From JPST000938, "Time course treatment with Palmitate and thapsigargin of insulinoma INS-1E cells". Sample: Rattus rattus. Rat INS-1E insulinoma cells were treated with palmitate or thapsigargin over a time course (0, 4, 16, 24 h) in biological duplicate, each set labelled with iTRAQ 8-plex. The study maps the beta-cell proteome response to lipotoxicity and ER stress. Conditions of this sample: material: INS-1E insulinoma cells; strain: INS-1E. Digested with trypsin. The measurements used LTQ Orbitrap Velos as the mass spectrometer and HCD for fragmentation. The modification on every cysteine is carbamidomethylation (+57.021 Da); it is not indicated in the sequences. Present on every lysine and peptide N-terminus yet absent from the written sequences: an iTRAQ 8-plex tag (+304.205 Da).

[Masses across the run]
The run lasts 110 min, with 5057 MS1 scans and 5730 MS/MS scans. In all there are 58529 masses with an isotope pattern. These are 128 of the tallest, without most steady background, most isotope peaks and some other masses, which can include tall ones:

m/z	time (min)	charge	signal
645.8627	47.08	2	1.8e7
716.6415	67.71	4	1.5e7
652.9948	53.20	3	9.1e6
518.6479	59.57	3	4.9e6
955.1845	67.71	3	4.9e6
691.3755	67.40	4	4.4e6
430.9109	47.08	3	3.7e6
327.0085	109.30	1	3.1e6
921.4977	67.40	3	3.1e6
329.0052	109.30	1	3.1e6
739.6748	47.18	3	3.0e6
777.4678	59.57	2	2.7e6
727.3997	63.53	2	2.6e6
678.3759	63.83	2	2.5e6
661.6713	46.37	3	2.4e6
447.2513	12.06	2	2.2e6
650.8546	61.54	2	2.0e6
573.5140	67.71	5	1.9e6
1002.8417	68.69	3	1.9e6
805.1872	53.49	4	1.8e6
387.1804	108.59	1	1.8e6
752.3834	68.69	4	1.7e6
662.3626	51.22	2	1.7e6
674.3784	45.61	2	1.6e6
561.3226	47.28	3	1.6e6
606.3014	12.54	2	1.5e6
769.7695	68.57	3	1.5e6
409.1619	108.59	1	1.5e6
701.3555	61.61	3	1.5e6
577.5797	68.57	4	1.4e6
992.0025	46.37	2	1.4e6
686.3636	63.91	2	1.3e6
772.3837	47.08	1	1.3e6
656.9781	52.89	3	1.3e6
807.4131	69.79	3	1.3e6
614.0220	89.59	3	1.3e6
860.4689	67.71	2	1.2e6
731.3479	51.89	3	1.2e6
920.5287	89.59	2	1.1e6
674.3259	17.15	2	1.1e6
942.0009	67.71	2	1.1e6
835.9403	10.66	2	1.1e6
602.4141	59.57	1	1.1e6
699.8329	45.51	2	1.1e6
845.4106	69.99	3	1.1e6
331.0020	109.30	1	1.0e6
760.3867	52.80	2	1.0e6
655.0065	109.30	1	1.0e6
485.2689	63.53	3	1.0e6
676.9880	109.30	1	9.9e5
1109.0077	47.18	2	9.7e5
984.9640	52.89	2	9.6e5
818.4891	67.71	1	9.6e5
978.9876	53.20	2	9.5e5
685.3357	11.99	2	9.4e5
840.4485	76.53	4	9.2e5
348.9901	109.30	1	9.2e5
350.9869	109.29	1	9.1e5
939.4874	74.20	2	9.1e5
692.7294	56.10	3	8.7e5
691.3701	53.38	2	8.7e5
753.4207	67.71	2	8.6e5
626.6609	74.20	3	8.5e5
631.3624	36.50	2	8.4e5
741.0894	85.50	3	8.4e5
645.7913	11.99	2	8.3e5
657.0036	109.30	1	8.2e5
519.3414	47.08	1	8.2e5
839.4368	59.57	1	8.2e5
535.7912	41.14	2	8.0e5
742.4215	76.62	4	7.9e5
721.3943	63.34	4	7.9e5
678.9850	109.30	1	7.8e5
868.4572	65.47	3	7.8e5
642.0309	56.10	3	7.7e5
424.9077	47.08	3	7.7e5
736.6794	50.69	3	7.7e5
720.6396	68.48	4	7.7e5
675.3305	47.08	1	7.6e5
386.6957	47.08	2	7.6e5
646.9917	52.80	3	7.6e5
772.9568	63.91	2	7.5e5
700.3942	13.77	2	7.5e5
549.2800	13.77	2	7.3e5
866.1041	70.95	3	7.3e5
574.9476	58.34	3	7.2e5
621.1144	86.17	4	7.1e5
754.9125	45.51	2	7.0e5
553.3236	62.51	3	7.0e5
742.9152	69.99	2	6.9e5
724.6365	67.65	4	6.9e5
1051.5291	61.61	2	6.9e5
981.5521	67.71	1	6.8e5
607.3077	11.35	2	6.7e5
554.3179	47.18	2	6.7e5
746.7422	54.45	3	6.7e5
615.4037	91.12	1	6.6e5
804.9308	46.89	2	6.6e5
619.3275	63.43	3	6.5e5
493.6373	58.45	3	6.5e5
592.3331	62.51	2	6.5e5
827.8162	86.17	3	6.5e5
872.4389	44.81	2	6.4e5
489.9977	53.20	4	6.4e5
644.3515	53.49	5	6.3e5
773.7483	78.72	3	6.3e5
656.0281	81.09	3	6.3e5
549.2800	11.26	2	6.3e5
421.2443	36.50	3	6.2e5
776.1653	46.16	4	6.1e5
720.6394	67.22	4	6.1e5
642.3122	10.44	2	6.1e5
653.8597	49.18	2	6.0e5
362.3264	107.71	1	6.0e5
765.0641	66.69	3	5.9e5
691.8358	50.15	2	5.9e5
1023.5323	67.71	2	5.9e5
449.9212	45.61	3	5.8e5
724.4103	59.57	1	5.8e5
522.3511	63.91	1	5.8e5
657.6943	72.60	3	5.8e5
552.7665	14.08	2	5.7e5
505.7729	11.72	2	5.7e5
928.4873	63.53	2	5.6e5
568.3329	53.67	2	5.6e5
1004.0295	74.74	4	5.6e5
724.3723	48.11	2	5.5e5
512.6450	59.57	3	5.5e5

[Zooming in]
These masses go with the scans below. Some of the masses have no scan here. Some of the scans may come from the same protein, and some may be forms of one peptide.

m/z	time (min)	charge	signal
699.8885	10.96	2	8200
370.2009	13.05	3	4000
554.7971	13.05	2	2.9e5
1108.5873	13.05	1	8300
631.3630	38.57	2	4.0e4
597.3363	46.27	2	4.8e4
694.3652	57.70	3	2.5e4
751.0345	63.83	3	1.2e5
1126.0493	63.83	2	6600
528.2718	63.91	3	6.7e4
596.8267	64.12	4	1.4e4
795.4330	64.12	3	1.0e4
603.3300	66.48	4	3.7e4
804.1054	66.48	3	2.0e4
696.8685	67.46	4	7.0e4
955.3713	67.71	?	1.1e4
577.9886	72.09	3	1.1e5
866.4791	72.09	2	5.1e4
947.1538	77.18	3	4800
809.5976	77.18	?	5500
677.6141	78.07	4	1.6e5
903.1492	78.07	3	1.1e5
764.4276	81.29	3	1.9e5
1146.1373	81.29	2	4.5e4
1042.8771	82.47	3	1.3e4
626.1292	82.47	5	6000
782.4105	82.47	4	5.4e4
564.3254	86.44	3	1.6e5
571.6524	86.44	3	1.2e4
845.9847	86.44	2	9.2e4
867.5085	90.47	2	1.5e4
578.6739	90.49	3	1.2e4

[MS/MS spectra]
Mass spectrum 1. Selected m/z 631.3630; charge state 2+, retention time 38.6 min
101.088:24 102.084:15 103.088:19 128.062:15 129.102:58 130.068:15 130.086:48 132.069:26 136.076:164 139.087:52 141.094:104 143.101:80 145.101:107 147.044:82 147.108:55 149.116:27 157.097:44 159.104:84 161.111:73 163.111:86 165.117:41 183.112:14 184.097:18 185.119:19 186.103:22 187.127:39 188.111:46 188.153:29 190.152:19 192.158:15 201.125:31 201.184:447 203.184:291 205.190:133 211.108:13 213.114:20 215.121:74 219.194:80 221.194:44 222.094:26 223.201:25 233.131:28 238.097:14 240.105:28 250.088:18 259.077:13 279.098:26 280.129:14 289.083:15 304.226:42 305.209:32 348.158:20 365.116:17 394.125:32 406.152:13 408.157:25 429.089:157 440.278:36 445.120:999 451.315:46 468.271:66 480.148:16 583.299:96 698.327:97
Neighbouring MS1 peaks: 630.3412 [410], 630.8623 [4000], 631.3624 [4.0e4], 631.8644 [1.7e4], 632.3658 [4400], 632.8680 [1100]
Marked peaks: -
Top candidate: not identified

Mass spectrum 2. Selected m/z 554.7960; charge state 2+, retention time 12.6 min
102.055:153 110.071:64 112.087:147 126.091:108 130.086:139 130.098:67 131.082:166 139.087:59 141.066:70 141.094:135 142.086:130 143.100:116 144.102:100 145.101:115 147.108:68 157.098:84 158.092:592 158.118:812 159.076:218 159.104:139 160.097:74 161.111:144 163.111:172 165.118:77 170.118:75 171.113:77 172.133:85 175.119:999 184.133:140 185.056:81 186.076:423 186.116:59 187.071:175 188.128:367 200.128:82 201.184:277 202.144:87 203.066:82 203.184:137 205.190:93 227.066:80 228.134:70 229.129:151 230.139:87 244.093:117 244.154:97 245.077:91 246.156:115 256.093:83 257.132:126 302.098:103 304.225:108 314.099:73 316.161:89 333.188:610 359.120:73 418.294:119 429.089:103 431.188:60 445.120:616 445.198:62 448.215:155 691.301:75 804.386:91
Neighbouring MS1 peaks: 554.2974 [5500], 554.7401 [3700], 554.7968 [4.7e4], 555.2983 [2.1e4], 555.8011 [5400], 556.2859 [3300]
Marked peaks:
ion	m/z
y1	175.119
y2	246.156
y3	333.188
y4	448.215
y7	691.301
b1	418.294
y1-NH3	158.092
y2-NH3	229.129
y3-NH3	316.161
y4-NH3	431.188
internal-GGE	244.093
internal-GED	302.098
internal-GGED	359.120
imm(E)	102.055
imm(R-NH3)	112.087
Top candidate: LGGEDSAR (99%)
Protein: Phosphoenolpyruvate carboxykinase [GTP], mitochondrial (Pck2, F1LQJ7, Rattus norvegicus)

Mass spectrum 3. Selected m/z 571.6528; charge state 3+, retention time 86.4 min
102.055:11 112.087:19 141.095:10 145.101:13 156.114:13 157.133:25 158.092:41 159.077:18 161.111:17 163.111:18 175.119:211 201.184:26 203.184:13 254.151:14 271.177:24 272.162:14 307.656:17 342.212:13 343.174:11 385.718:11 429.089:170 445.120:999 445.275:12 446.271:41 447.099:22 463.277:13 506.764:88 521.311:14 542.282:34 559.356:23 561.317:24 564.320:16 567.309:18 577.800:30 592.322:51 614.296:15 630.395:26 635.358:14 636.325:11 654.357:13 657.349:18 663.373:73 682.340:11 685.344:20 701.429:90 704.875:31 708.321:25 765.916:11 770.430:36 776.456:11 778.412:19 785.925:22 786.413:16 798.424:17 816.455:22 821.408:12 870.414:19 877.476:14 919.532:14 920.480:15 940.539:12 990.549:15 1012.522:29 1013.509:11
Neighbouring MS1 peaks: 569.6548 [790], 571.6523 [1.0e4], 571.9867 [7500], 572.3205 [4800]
Marked peaks: -
Top candidate: unidentified

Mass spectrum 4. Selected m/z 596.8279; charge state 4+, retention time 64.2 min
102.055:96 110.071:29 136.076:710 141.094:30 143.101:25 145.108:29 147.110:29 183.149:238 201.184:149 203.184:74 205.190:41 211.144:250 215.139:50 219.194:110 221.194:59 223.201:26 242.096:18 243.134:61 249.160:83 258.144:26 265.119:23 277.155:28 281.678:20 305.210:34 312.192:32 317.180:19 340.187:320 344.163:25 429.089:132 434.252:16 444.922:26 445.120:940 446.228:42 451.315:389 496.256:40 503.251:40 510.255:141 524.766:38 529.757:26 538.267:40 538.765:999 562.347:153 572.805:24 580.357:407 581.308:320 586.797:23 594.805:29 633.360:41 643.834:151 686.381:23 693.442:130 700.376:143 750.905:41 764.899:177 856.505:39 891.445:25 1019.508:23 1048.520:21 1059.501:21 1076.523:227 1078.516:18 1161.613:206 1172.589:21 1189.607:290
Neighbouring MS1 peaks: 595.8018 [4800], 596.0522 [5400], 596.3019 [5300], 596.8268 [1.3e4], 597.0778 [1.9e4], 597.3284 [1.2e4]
Marked peaks:
ion	m/z
y1	451.315
y2	580.357
y3	693.442
y4	856.505
b3	633.360
b3²⁺	317.180
b5	891.445
b5²⁺	446.228
b6	1019.508
b6²⁺	510.255
b7	1076.523
b7²⁺	538.765
b8	1189.607
b9²⁺	643.834
b10²⁺	700.376
b11²⁺	764.899
y2-H2O	562.347
y2-H2O²⁺	281.678
b7-NH3	1059.501
b7-H2O²⁺	529.757
b8-NH3	1172.589
b8-NH3²⁺	586.797
a7	1048.520
a8	1161.613
internal-IP-CO	183.149
internal-IP	211.144
internal-LE-CO	215.139
internal-LE	243.134
internal-YL-CO	249.160
internal-YL	277.155
internal-PLE	340.187
internal-PLEY	503.251
imm(E)	102.055
imm(Y)	136.076
intact tag	305.210
Top candidate: GRDEEQGIPLEYLEK (99%)
Protein: Deoxycytidine kinase (Dck, P48769, Rattus norvegicus)

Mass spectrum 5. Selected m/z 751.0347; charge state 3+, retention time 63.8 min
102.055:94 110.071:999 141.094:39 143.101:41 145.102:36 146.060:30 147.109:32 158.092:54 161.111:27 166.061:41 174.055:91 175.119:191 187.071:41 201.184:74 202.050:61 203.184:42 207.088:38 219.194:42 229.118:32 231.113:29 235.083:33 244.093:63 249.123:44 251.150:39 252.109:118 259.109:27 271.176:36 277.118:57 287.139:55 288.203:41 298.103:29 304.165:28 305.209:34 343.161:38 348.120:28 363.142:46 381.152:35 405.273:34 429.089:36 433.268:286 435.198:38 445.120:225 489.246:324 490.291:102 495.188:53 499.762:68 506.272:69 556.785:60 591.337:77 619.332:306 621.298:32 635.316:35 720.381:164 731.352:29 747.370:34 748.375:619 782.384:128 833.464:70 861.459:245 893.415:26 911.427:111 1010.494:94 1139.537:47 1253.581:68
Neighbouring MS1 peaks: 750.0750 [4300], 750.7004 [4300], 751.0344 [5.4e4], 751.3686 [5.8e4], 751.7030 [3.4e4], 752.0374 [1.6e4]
Marked peaks:
ion	m/z
y1	175.119
y2	288.203
y3	506.272
y4	635.316
y5	782.384
y6	911.427
y7	1010.494
y8	1139.537
y9	1253.581
b1	433.268
b2	490.291
b3	619.332
b4	748.375
b5	861.459
b6²⁺	499.762
b7²⁺	556.785
y1-NH3	158.092
y2-NH3	271.176
y3-NH3	489.246
y6-H2O	893.415
b4-NH3	731.352
a1	405.273
a3	591.337
a4	720.381
a5	833.464
internal-GE	187.071
internal-EV	229.118
internal-NE	244.093
internal-EF-CO	249.123
internal-IH	251.150
internal-HN	252.109
internal-EF-H2O	259.109
internal-EF	277.118
internal-NEV	343.161
internal-EW(+31.99)	348.120
internal-HNE-H2O	363.142
internal-HNE	381.152
internal-FEW(+31.99)	495.188
imm(E)	102.055
imm(H)	110.071
intact tag	305.209
Top candidate: QGEEIHNEVEFEW(+31.99)LR (90%)
Protein: Alpha-ketoglutarate-dependent dioxygenase FTO (Fto, Q2A121, Rattus norvegicus)

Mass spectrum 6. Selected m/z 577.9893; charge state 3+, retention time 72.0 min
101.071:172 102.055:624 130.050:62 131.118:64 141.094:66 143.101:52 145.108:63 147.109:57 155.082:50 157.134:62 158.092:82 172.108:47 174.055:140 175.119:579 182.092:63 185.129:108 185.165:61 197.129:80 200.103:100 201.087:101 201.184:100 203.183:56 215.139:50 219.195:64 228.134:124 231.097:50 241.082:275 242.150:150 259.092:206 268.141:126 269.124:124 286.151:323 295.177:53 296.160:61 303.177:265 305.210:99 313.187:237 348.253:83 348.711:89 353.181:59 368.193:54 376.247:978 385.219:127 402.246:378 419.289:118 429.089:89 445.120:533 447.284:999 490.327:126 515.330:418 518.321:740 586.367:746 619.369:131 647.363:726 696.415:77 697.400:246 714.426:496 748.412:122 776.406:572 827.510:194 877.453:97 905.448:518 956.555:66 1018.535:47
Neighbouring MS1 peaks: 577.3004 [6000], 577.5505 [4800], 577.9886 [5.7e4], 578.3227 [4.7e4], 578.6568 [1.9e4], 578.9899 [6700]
Marked peaks:
ion	m/z
y1	175.119
y2	303.177
y3	402.246
y4	515.330
y5	586.367
y6	714.426
y7	827.510
y8	956.555
b1	376.247
b2	447.284
b3	518.321
b4	647.363
b5	776.406
b6	905.448
b7	1018.535
y1-NH3	158.092
y2-NH3	286.151
y3-NH3	385.219
y6-NH3	697.400
a1	348.253
a2	419.289
a3	490.327
a4	619.369
a5	748.412
a6	877.453
internal-AL-CO	157.134
internal-QA-CO	172.108
internal-AL	185.129
internal-QA	200.103
internal-AE	201.087
internal-VQ	228.134
internal-EE-CO	231.097
internal-EE-H2O	241.082
internal-LQ	242.150
internal-EE	259.092
internal-LQA	313.187
imm(Q)	101.071
imm(E)	102.055
intact tag	305.210
Top candidate: AAAEEELQALVQR (99%)
Protein: Golgin B1 (Golgb1, G3V6A8, Rattus norvegicus)

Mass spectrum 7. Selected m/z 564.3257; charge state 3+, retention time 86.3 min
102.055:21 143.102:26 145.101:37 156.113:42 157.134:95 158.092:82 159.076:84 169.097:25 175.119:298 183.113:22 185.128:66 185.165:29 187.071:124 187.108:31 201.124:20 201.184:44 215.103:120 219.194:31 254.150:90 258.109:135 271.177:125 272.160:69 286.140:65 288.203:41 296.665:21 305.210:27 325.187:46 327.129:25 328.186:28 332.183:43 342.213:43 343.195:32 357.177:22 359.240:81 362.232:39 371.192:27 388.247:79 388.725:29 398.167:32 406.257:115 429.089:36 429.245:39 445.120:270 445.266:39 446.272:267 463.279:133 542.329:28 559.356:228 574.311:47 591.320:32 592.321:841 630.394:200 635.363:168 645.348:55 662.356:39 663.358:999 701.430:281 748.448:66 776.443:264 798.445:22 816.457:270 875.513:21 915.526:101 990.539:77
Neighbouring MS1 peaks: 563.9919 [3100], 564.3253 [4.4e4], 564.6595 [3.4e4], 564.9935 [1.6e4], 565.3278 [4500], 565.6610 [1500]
Marked peaks:
ion	m/z
y1	175.119
y2	288.203
y3	359.240
y4	446.272
y5	559.356
y6	630.394
y7	701.430
y8	816.457
y9	915.526
b1	406.257
b2	463.279
b3	592.321
b4	663.358
b5	776.443
b6	875.513
b7	990.539
y1-NH3	158.092
y2-NH3	271.177
y3-NH3	342.213
y4-NH3	429.245
y5-NH3	542.329
y8-H2O	798.445
b2-H2O	445.266
b3-H2O	574.311
b4-H2O	645.348
a4	635.363
a5	748.448
internal-AI-CO	157.134
internal-SA	159.076
internal-LS-H2O	183.113
internal-AI	185.128
internal-GE	187.071
internal-VD-CO	187.108
internal-LS	201.124
internal-VD	215.103
internal-ALS-H2O	254.150
internal-GEA	258.109
internal-ALS	272.160
internal-VDA	286.140
internal-IVD	328.186
internal-AALS	343.195
internal-VDAA	357.177
internal-GEAI	371.192
imm(E)	102.055
intact tag	305.210
Top candidate: TGEAIVDAALSALR (99%)
Protein: Protein disulfide-isomerase A6 (Pdia6, Q63081, Rattus norvegicus)

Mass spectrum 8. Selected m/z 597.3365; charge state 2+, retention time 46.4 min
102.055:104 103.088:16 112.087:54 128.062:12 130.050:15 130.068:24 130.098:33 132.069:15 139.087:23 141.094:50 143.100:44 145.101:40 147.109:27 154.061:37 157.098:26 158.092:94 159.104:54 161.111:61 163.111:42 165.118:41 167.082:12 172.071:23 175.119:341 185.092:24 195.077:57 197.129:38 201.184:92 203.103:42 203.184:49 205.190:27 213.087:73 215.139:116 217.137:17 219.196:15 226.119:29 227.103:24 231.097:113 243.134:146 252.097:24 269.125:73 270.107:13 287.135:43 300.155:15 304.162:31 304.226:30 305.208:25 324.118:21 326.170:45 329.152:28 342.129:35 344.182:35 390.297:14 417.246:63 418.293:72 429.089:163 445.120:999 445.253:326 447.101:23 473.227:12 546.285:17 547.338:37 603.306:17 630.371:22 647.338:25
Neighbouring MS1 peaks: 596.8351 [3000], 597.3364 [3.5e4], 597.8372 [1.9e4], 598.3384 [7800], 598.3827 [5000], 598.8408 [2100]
Marked peaks:
ion	m/z
y1	175.119
y2	304.162
y3	417.246
y4	546.285
y5	647.338
b1	418.293
b2	547.338
y1-NH3	158.092
y2-NH3	287.135
b3-H2O	630.371
a1	390.297
imm(E)	102.055
imm(R-NH3)	112.087
intact tag	305.208
Top candidate: LETEIER (99%)
Protein: Tetratricopeptide repeat protein 7B (Ttc7b, A0A8I6A7F1, Rattus norvegicus)

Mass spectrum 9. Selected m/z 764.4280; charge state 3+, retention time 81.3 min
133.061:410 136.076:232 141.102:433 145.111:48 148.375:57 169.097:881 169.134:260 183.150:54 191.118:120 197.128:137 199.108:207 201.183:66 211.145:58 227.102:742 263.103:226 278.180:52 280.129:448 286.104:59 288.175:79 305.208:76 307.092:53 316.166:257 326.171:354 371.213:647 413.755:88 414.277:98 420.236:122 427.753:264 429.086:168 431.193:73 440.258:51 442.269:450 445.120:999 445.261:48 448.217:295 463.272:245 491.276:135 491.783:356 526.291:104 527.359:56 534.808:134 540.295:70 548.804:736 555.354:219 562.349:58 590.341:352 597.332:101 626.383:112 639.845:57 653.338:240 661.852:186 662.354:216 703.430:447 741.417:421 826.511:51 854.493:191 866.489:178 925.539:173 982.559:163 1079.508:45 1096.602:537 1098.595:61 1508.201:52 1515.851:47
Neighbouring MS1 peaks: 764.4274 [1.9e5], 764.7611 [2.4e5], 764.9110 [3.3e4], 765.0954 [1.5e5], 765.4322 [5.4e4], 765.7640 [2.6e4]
Marked peaks:
ion	m/z
y1	133.061
y2	280.129
y4	448.217
b1	442.269
b2	555.354
b2²⁺	278.180
b3	626.383
b4	741.417
b4²⁺	371.213
b5	854.493
b5²⁺	427.753
b6	925.539
b6²⁺	463.272
b7	982.559
b7²⁺	491.783
b8	1096.602
b8²⁺	548.804
b9²⁺	597.332
b10²⁺	661.852
y2-NH3	263.103
y4-NH3	431.193
b8-NH3²⁺	540.295
b10-NH3²⁺	653.338
a1	414.277
a2	527.359
a5	826.511
internal-PA-CO	141.102
internal-PA	169.097
internal-PV-CO	169.134
internal-LP-CO	183.150
internal-PV	197.128
internal-PE-CO	199.108
internal-LP	211.145
internal-PE	227.102
internal-PAF	316.166
internal-PEV	326.171
intact tag	305.208
b10²⁺ isotope	662.354
Top candidate: HIADLAGNPEVILPVPAFN (99%)
Protein: Alpha-enolase (Eno1, P04764, Rattus norvegicus)

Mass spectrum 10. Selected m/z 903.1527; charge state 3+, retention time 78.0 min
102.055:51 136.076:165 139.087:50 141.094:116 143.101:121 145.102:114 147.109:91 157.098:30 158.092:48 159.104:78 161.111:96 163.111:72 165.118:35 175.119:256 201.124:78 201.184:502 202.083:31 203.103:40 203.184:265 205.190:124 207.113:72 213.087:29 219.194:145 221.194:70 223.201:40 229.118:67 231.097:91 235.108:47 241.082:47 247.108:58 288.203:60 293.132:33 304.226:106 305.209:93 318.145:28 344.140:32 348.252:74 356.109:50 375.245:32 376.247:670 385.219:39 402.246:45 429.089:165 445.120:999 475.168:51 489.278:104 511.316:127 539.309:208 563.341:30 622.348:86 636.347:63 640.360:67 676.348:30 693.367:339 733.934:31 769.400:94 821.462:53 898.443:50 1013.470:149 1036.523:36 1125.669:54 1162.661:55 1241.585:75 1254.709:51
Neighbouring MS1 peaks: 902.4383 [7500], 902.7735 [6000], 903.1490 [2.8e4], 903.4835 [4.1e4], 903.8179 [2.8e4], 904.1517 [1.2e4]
Marked peaks:
ion	m/z
y1	175.119
y2	288.203
y3	402.246
y4	489.278
y5	636.347
y6	693.367
y7	1125.669
y7²⁺	563.341
y8	1254.709
y10²⁺	733.934
b1	376.247
b2	539.309
b3	640.360
b4	769.400
b5	898.443
b6	1013.470
b8	1241.585
y1-NH3	158.092
y3-NH3	385.219
y6-NH3	676.348
b3-H2O	622.348
a1	348.252
a2	511.316
internal-DL-CO	201.124
internal-SN	202.083
internal-TE-CO	203.103
internal-FS-CO	207.113
internal-TE-H2O	213.087
internal-DL	229.118
internal-TE	231.097
internal-FS	235.108
internal-DLD	344.140
internal-TEED	475.168
imm(E)	102.055
imm(Y)	136.076
intact tag	305.209
Top candidate: AYTEEDLDLVEKGFSNLR (99%)
Protein: C-1-tetrahydrofolate synthase, cytoplasmic (Mthfd1, P27653, Rattus norvegicus)

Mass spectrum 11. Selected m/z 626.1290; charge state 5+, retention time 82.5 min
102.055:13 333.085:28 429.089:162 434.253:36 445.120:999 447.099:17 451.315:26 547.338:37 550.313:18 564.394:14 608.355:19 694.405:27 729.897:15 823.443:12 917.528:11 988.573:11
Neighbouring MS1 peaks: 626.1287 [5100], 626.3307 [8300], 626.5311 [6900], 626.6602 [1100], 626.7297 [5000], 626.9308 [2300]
Marked peaks:
ion	m/z
y1	451.315
y2	564.394
y5	917.528
y6	988.573
y8²⁺	608.355
y10²⁺	729.897
b1	434.253
b2	547.338
b3	694.405
b4	823.443
y7-NH3²⁺	550.313
imm(E)	102.055
Top candidate: ELFESSLCGDLLNEVQASEHLK (90%)
Protein: Nuclear receptor binding SET domain protein 3 (Nsd3, A0A0G2K001, Rattus norvegicus)

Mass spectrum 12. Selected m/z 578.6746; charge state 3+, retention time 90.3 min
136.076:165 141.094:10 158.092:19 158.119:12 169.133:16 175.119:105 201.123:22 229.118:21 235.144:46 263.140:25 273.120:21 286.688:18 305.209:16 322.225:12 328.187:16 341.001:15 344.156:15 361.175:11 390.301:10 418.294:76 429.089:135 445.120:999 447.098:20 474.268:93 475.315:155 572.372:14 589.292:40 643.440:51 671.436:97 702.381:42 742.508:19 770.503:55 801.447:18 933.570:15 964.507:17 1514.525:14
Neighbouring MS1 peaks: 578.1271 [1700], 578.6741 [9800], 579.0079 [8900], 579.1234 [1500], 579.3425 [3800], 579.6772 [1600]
Marked peaks:
ion	m/z
y1	175.119
y3	361.175
y4	474.268
y5	589.292
y6	702.381
y7	801.447
y8	964.507
b1	418.294
b2	475.315
b3	572.372
b4	671.436
b5	770.503
b6	933.570
y1-NH3	158.092
y2-NH3	273.120
y3-NH3	344.156
y4-NH3²⁺	229.118
a1	390.301
a4	643.440
a5	742.508
internal-VY-CO	235.144
internal-VY	263.140
internal-VLD	328.187
imm(Y)	136.076
intact tag	305.209
Top candidate: LGPVVYVLDLADR (99%)
Protein: E3 ubiquitin-protein ligase MARCHF5 (Marchf5, B0BNF6, Rattus norvegicus)

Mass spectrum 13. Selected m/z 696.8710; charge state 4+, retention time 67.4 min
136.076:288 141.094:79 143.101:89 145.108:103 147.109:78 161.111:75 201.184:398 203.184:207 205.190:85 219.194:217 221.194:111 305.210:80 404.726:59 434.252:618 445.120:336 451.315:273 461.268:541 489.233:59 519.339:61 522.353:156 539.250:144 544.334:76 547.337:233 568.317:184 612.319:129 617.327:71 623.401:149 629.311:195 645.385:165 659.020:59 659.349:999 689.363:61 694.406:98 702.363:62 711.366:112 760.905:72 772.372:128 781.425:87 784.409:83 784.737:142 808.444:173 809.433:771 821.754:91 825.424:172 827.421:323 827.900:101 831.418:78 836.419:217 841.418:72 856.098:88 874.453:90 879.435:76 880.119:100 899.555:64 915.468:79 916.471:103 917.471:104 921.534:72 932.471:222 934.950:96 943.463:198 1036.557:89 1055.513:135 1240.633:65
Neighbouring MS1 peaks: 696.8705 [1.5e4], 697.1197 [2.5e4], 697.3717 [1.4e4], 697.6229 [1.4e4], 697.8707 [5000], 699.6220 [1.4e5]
Marked peaks: -
Top candidate: not identified

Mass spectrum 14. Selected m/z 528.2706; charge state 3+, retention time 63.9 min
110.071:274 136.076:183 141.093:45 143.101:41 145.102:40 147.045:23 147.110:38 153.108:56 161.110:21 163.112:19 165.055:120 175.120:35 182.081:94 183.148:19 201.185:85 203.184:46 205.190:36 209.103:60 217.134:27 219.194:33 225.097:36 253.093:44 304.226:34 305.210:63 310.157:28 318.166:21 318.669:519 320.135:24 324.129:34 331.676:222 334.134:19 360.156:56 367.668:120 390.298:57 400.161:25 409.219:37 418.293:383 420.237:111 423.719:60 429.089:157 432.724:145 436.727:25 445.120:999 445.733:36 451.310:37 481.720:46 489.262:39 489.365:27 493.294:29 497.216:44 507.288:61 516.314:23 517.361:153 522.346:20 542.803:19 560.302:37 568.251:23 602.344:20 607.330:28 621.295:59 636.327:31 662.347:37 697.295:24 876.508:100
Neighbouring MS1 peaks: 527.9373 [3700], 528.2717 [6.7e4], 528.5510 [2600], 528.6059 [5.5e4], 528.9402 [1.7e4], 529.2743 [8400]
Marked peaks: -
Top candidate: unidentified

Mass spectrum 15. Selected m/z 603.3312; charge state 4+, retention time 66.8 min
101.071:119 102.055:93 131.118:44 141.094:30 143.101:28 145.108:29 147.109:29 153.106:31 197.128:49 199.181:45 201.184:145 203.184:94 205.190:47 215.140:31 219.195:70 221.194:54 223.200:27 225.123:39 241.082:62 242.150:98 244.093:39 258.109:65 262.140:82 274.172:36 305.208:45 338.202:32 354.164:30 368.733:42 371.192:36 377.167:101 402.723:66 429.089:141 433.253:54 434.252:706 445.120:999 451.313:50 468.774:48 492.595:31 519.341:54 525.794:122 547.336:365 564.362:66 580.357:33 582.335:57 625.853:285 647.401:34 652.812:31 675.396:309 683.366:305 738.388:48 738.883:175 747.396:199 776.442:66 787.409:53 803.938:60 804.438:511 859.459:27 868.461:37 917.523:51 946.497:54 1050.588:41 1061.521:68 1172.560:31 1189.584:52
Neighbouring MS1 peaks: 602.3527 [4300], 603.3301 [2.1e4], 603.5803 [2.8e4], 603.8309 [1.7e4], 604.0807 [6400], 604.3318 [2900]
Marked peaks:
ion	m/z
y1	451.313
y2	580.357
y3²⁺	368.733
y4²⁺	433.253
y5²⁺	468.774
y6	1050.588
y6²⁺	525.794
y7²⁺	582.335
y8²⁺	625.853
y9²⁺	683.366
y10²⁺	747.396
y11²⁺	803.938
y12²⁺	868.461
b1	434.252
b2	547.336
b3	675.396
b4	804.438
b5	917.523
y10-H2O²⁺	738.388
y10-NH3²⁺	738.883
y12-H2O²⁺	859.459
b4-NH3	787.409
a2	519.341
a3	647.401
a4	776.442
internal-LQ	242.150
internal-QD	244.093
internal-QE	258.109
internal-LQE	371.192
imm(Q)	101.071
imm(E)	102.055
intact tag	305.208
Top candidate: ELQELQDSLNAEREK (99%)
Protein: Nucleoprotein TPR (Tpr, F1MA98, Rattus norvegicus)

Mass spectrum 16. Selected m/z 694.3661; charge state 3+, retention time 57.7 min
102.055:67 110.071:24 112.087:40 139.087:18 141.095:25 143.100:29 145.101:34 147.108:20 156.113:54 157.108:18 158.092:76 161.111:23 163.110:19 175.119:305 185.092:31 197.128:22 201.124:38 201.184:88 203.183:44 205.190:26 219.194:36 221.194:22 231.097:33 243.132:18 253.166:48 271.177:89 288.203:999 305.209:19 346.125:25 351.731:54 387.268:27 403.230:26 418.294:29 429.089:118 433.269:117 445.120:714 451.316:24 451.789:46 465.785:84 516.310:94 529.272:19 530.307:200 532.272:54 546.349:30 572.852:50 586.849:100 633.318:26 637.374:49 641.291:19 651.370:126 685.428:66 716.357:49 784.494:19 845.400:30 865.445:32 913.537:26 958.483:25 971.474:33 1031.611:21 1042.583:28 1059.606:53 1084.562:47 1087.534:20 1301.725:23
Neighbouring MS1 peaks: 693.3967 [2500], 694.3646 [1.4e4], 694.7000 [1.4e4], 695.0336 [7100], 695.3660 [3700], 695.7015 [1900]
Marked peaks:
ion	m/z
y1	175.119
y2	288.203
y3	403.230
y4	532.272
y5	633.318
b1	433.269
b2	546.349
b3²⁺	351.731
b5²⁺	465.785
b6	1059.606
b6²⁺	530.307
b7²⁺	586.849
b8	1301.725
b8²⁺	651.370
y1-H2O	157.108
y1-NH3	158.092
y2-NH3	271.177
y6-CH4SO	716.357
y7-CH4SO	845.400
y8-CH4SO	958.483
y9-CH4SO	1087.534
b3-NH3	685.428
b4-NH3	784.494
b5-NH3	913.537
b6-NH3	1042.583
a6	1031.611
internal-TE	231.097
internal-EL	243.132
internal-TED	346.125
imm(E)	102.055
imm(R-NH3)	112.087
intact tag	305.209
Top candidate: QLRVEELEM(+15.99)TEDIR (99%)
Protein: Golgi apparatus protein 1 (Glg1, Q62638, Rattus norvegicus)

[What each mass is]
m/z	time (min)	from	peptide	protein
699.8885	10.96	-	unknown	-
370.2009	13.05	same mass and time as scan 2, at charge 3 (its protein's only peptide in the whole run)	LGGEDSAR	Pck2 (rests on one peptide)
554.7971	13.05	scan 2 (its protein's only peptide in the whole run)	LGGEDSAR	Pck2 (rests on one peptide)
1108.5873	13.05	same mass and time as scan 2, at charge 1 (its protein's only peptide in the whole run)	LGGEDSAR	Pck2 (rests on one peptide)
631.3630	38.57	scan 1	unknown	-
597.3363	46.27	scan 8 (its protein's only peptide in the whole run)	LETEIER	Ttc7b (rests on one peptide)
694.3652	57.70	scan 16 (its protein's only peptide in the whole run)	QLRVEELEM(+15.99)TEDIR	Glg1 (rests on one peptide)
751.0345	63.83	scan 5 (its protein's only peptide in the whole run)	QGEEIHNEVEFEW(+31.99)LR	Fto (rests on one peptide)
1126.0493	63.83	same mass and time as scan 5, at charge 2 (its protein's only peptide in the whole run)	QGEEIHNEVEFEW(+31.99)LR	Fto (rests on one peptide)
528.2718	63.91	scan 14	unknown	-
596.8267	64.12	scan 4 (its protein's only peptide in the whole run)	GRDEEQGIPLEYLEK	Dck (rests on one peptide)
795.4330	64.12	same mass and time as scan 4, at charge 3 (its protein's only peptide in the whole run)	GRDEEQGIPLEYLEK	Dck (rests on one peptide)
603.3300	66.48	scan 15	ELQELQDSLNAEREK	Tpr
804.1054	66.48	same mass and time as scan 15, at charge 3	ELQELQDSLNAEREK	Tpr
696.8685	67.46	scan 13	unknown	-
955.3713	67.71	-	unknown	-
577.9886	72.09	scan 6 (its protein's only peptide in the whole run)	AAAEEELQALVQR	Golgb1 (rests on one peptide)
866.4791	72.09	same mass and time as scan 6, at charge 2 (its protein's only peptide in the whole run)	AAAEEELQALVQR	Golgb1 (rests on one peptide)
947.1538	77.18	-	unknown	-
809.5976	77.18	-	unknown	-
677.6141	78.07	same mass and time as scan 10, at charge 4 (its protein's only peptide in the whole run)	AYTEEDLDLVEKGFSNLR	Mthfd1 (rests on one peptide)
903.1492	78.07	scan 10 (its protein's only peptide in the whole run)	AYTEEDLDLVEKGFSNLR	Mthfd1 (rests on one peptide)
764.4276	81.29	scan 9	HIADLAGNPEVILPVPAFN	Eno1
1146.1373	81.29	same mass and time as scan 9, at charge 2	HIADLAGNPEVILPVPAFN	Eno1
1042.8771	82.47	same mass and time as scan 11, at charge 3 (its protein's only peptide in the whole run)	ELFESSLCGDLLNEVQASEHLK	Nsd3 (rests on one peptide)
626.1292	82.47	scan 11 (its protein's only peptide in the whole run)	ELFESSLCGDLLNEVQASEHLK	Nsd3 (rests on one peptide)
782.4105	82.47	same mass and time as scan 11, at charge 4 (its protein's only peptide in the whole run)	ELFESSLCGDLLNEVQASEHLK	Nsd3 (rests on one peptide)
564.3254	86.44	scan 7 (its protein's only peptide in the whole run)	TGEAIVDAALSALR	Pdia6 (rests on one peptide)
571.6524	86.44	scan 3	unknown	-
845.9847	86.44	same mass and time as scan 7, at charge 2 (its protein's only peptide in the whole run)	TGEAIVDAALSALR	Pdia6 (rests on one peptide)
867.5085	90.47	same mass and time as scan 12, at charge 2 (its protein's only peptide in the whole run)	LGPVVYVLDLADR	Marchf5 (rests on one peptide)
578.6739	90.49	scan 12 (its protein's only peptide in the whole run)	LGPVVYVLDLADR	Marchf5 (rests on one peptide)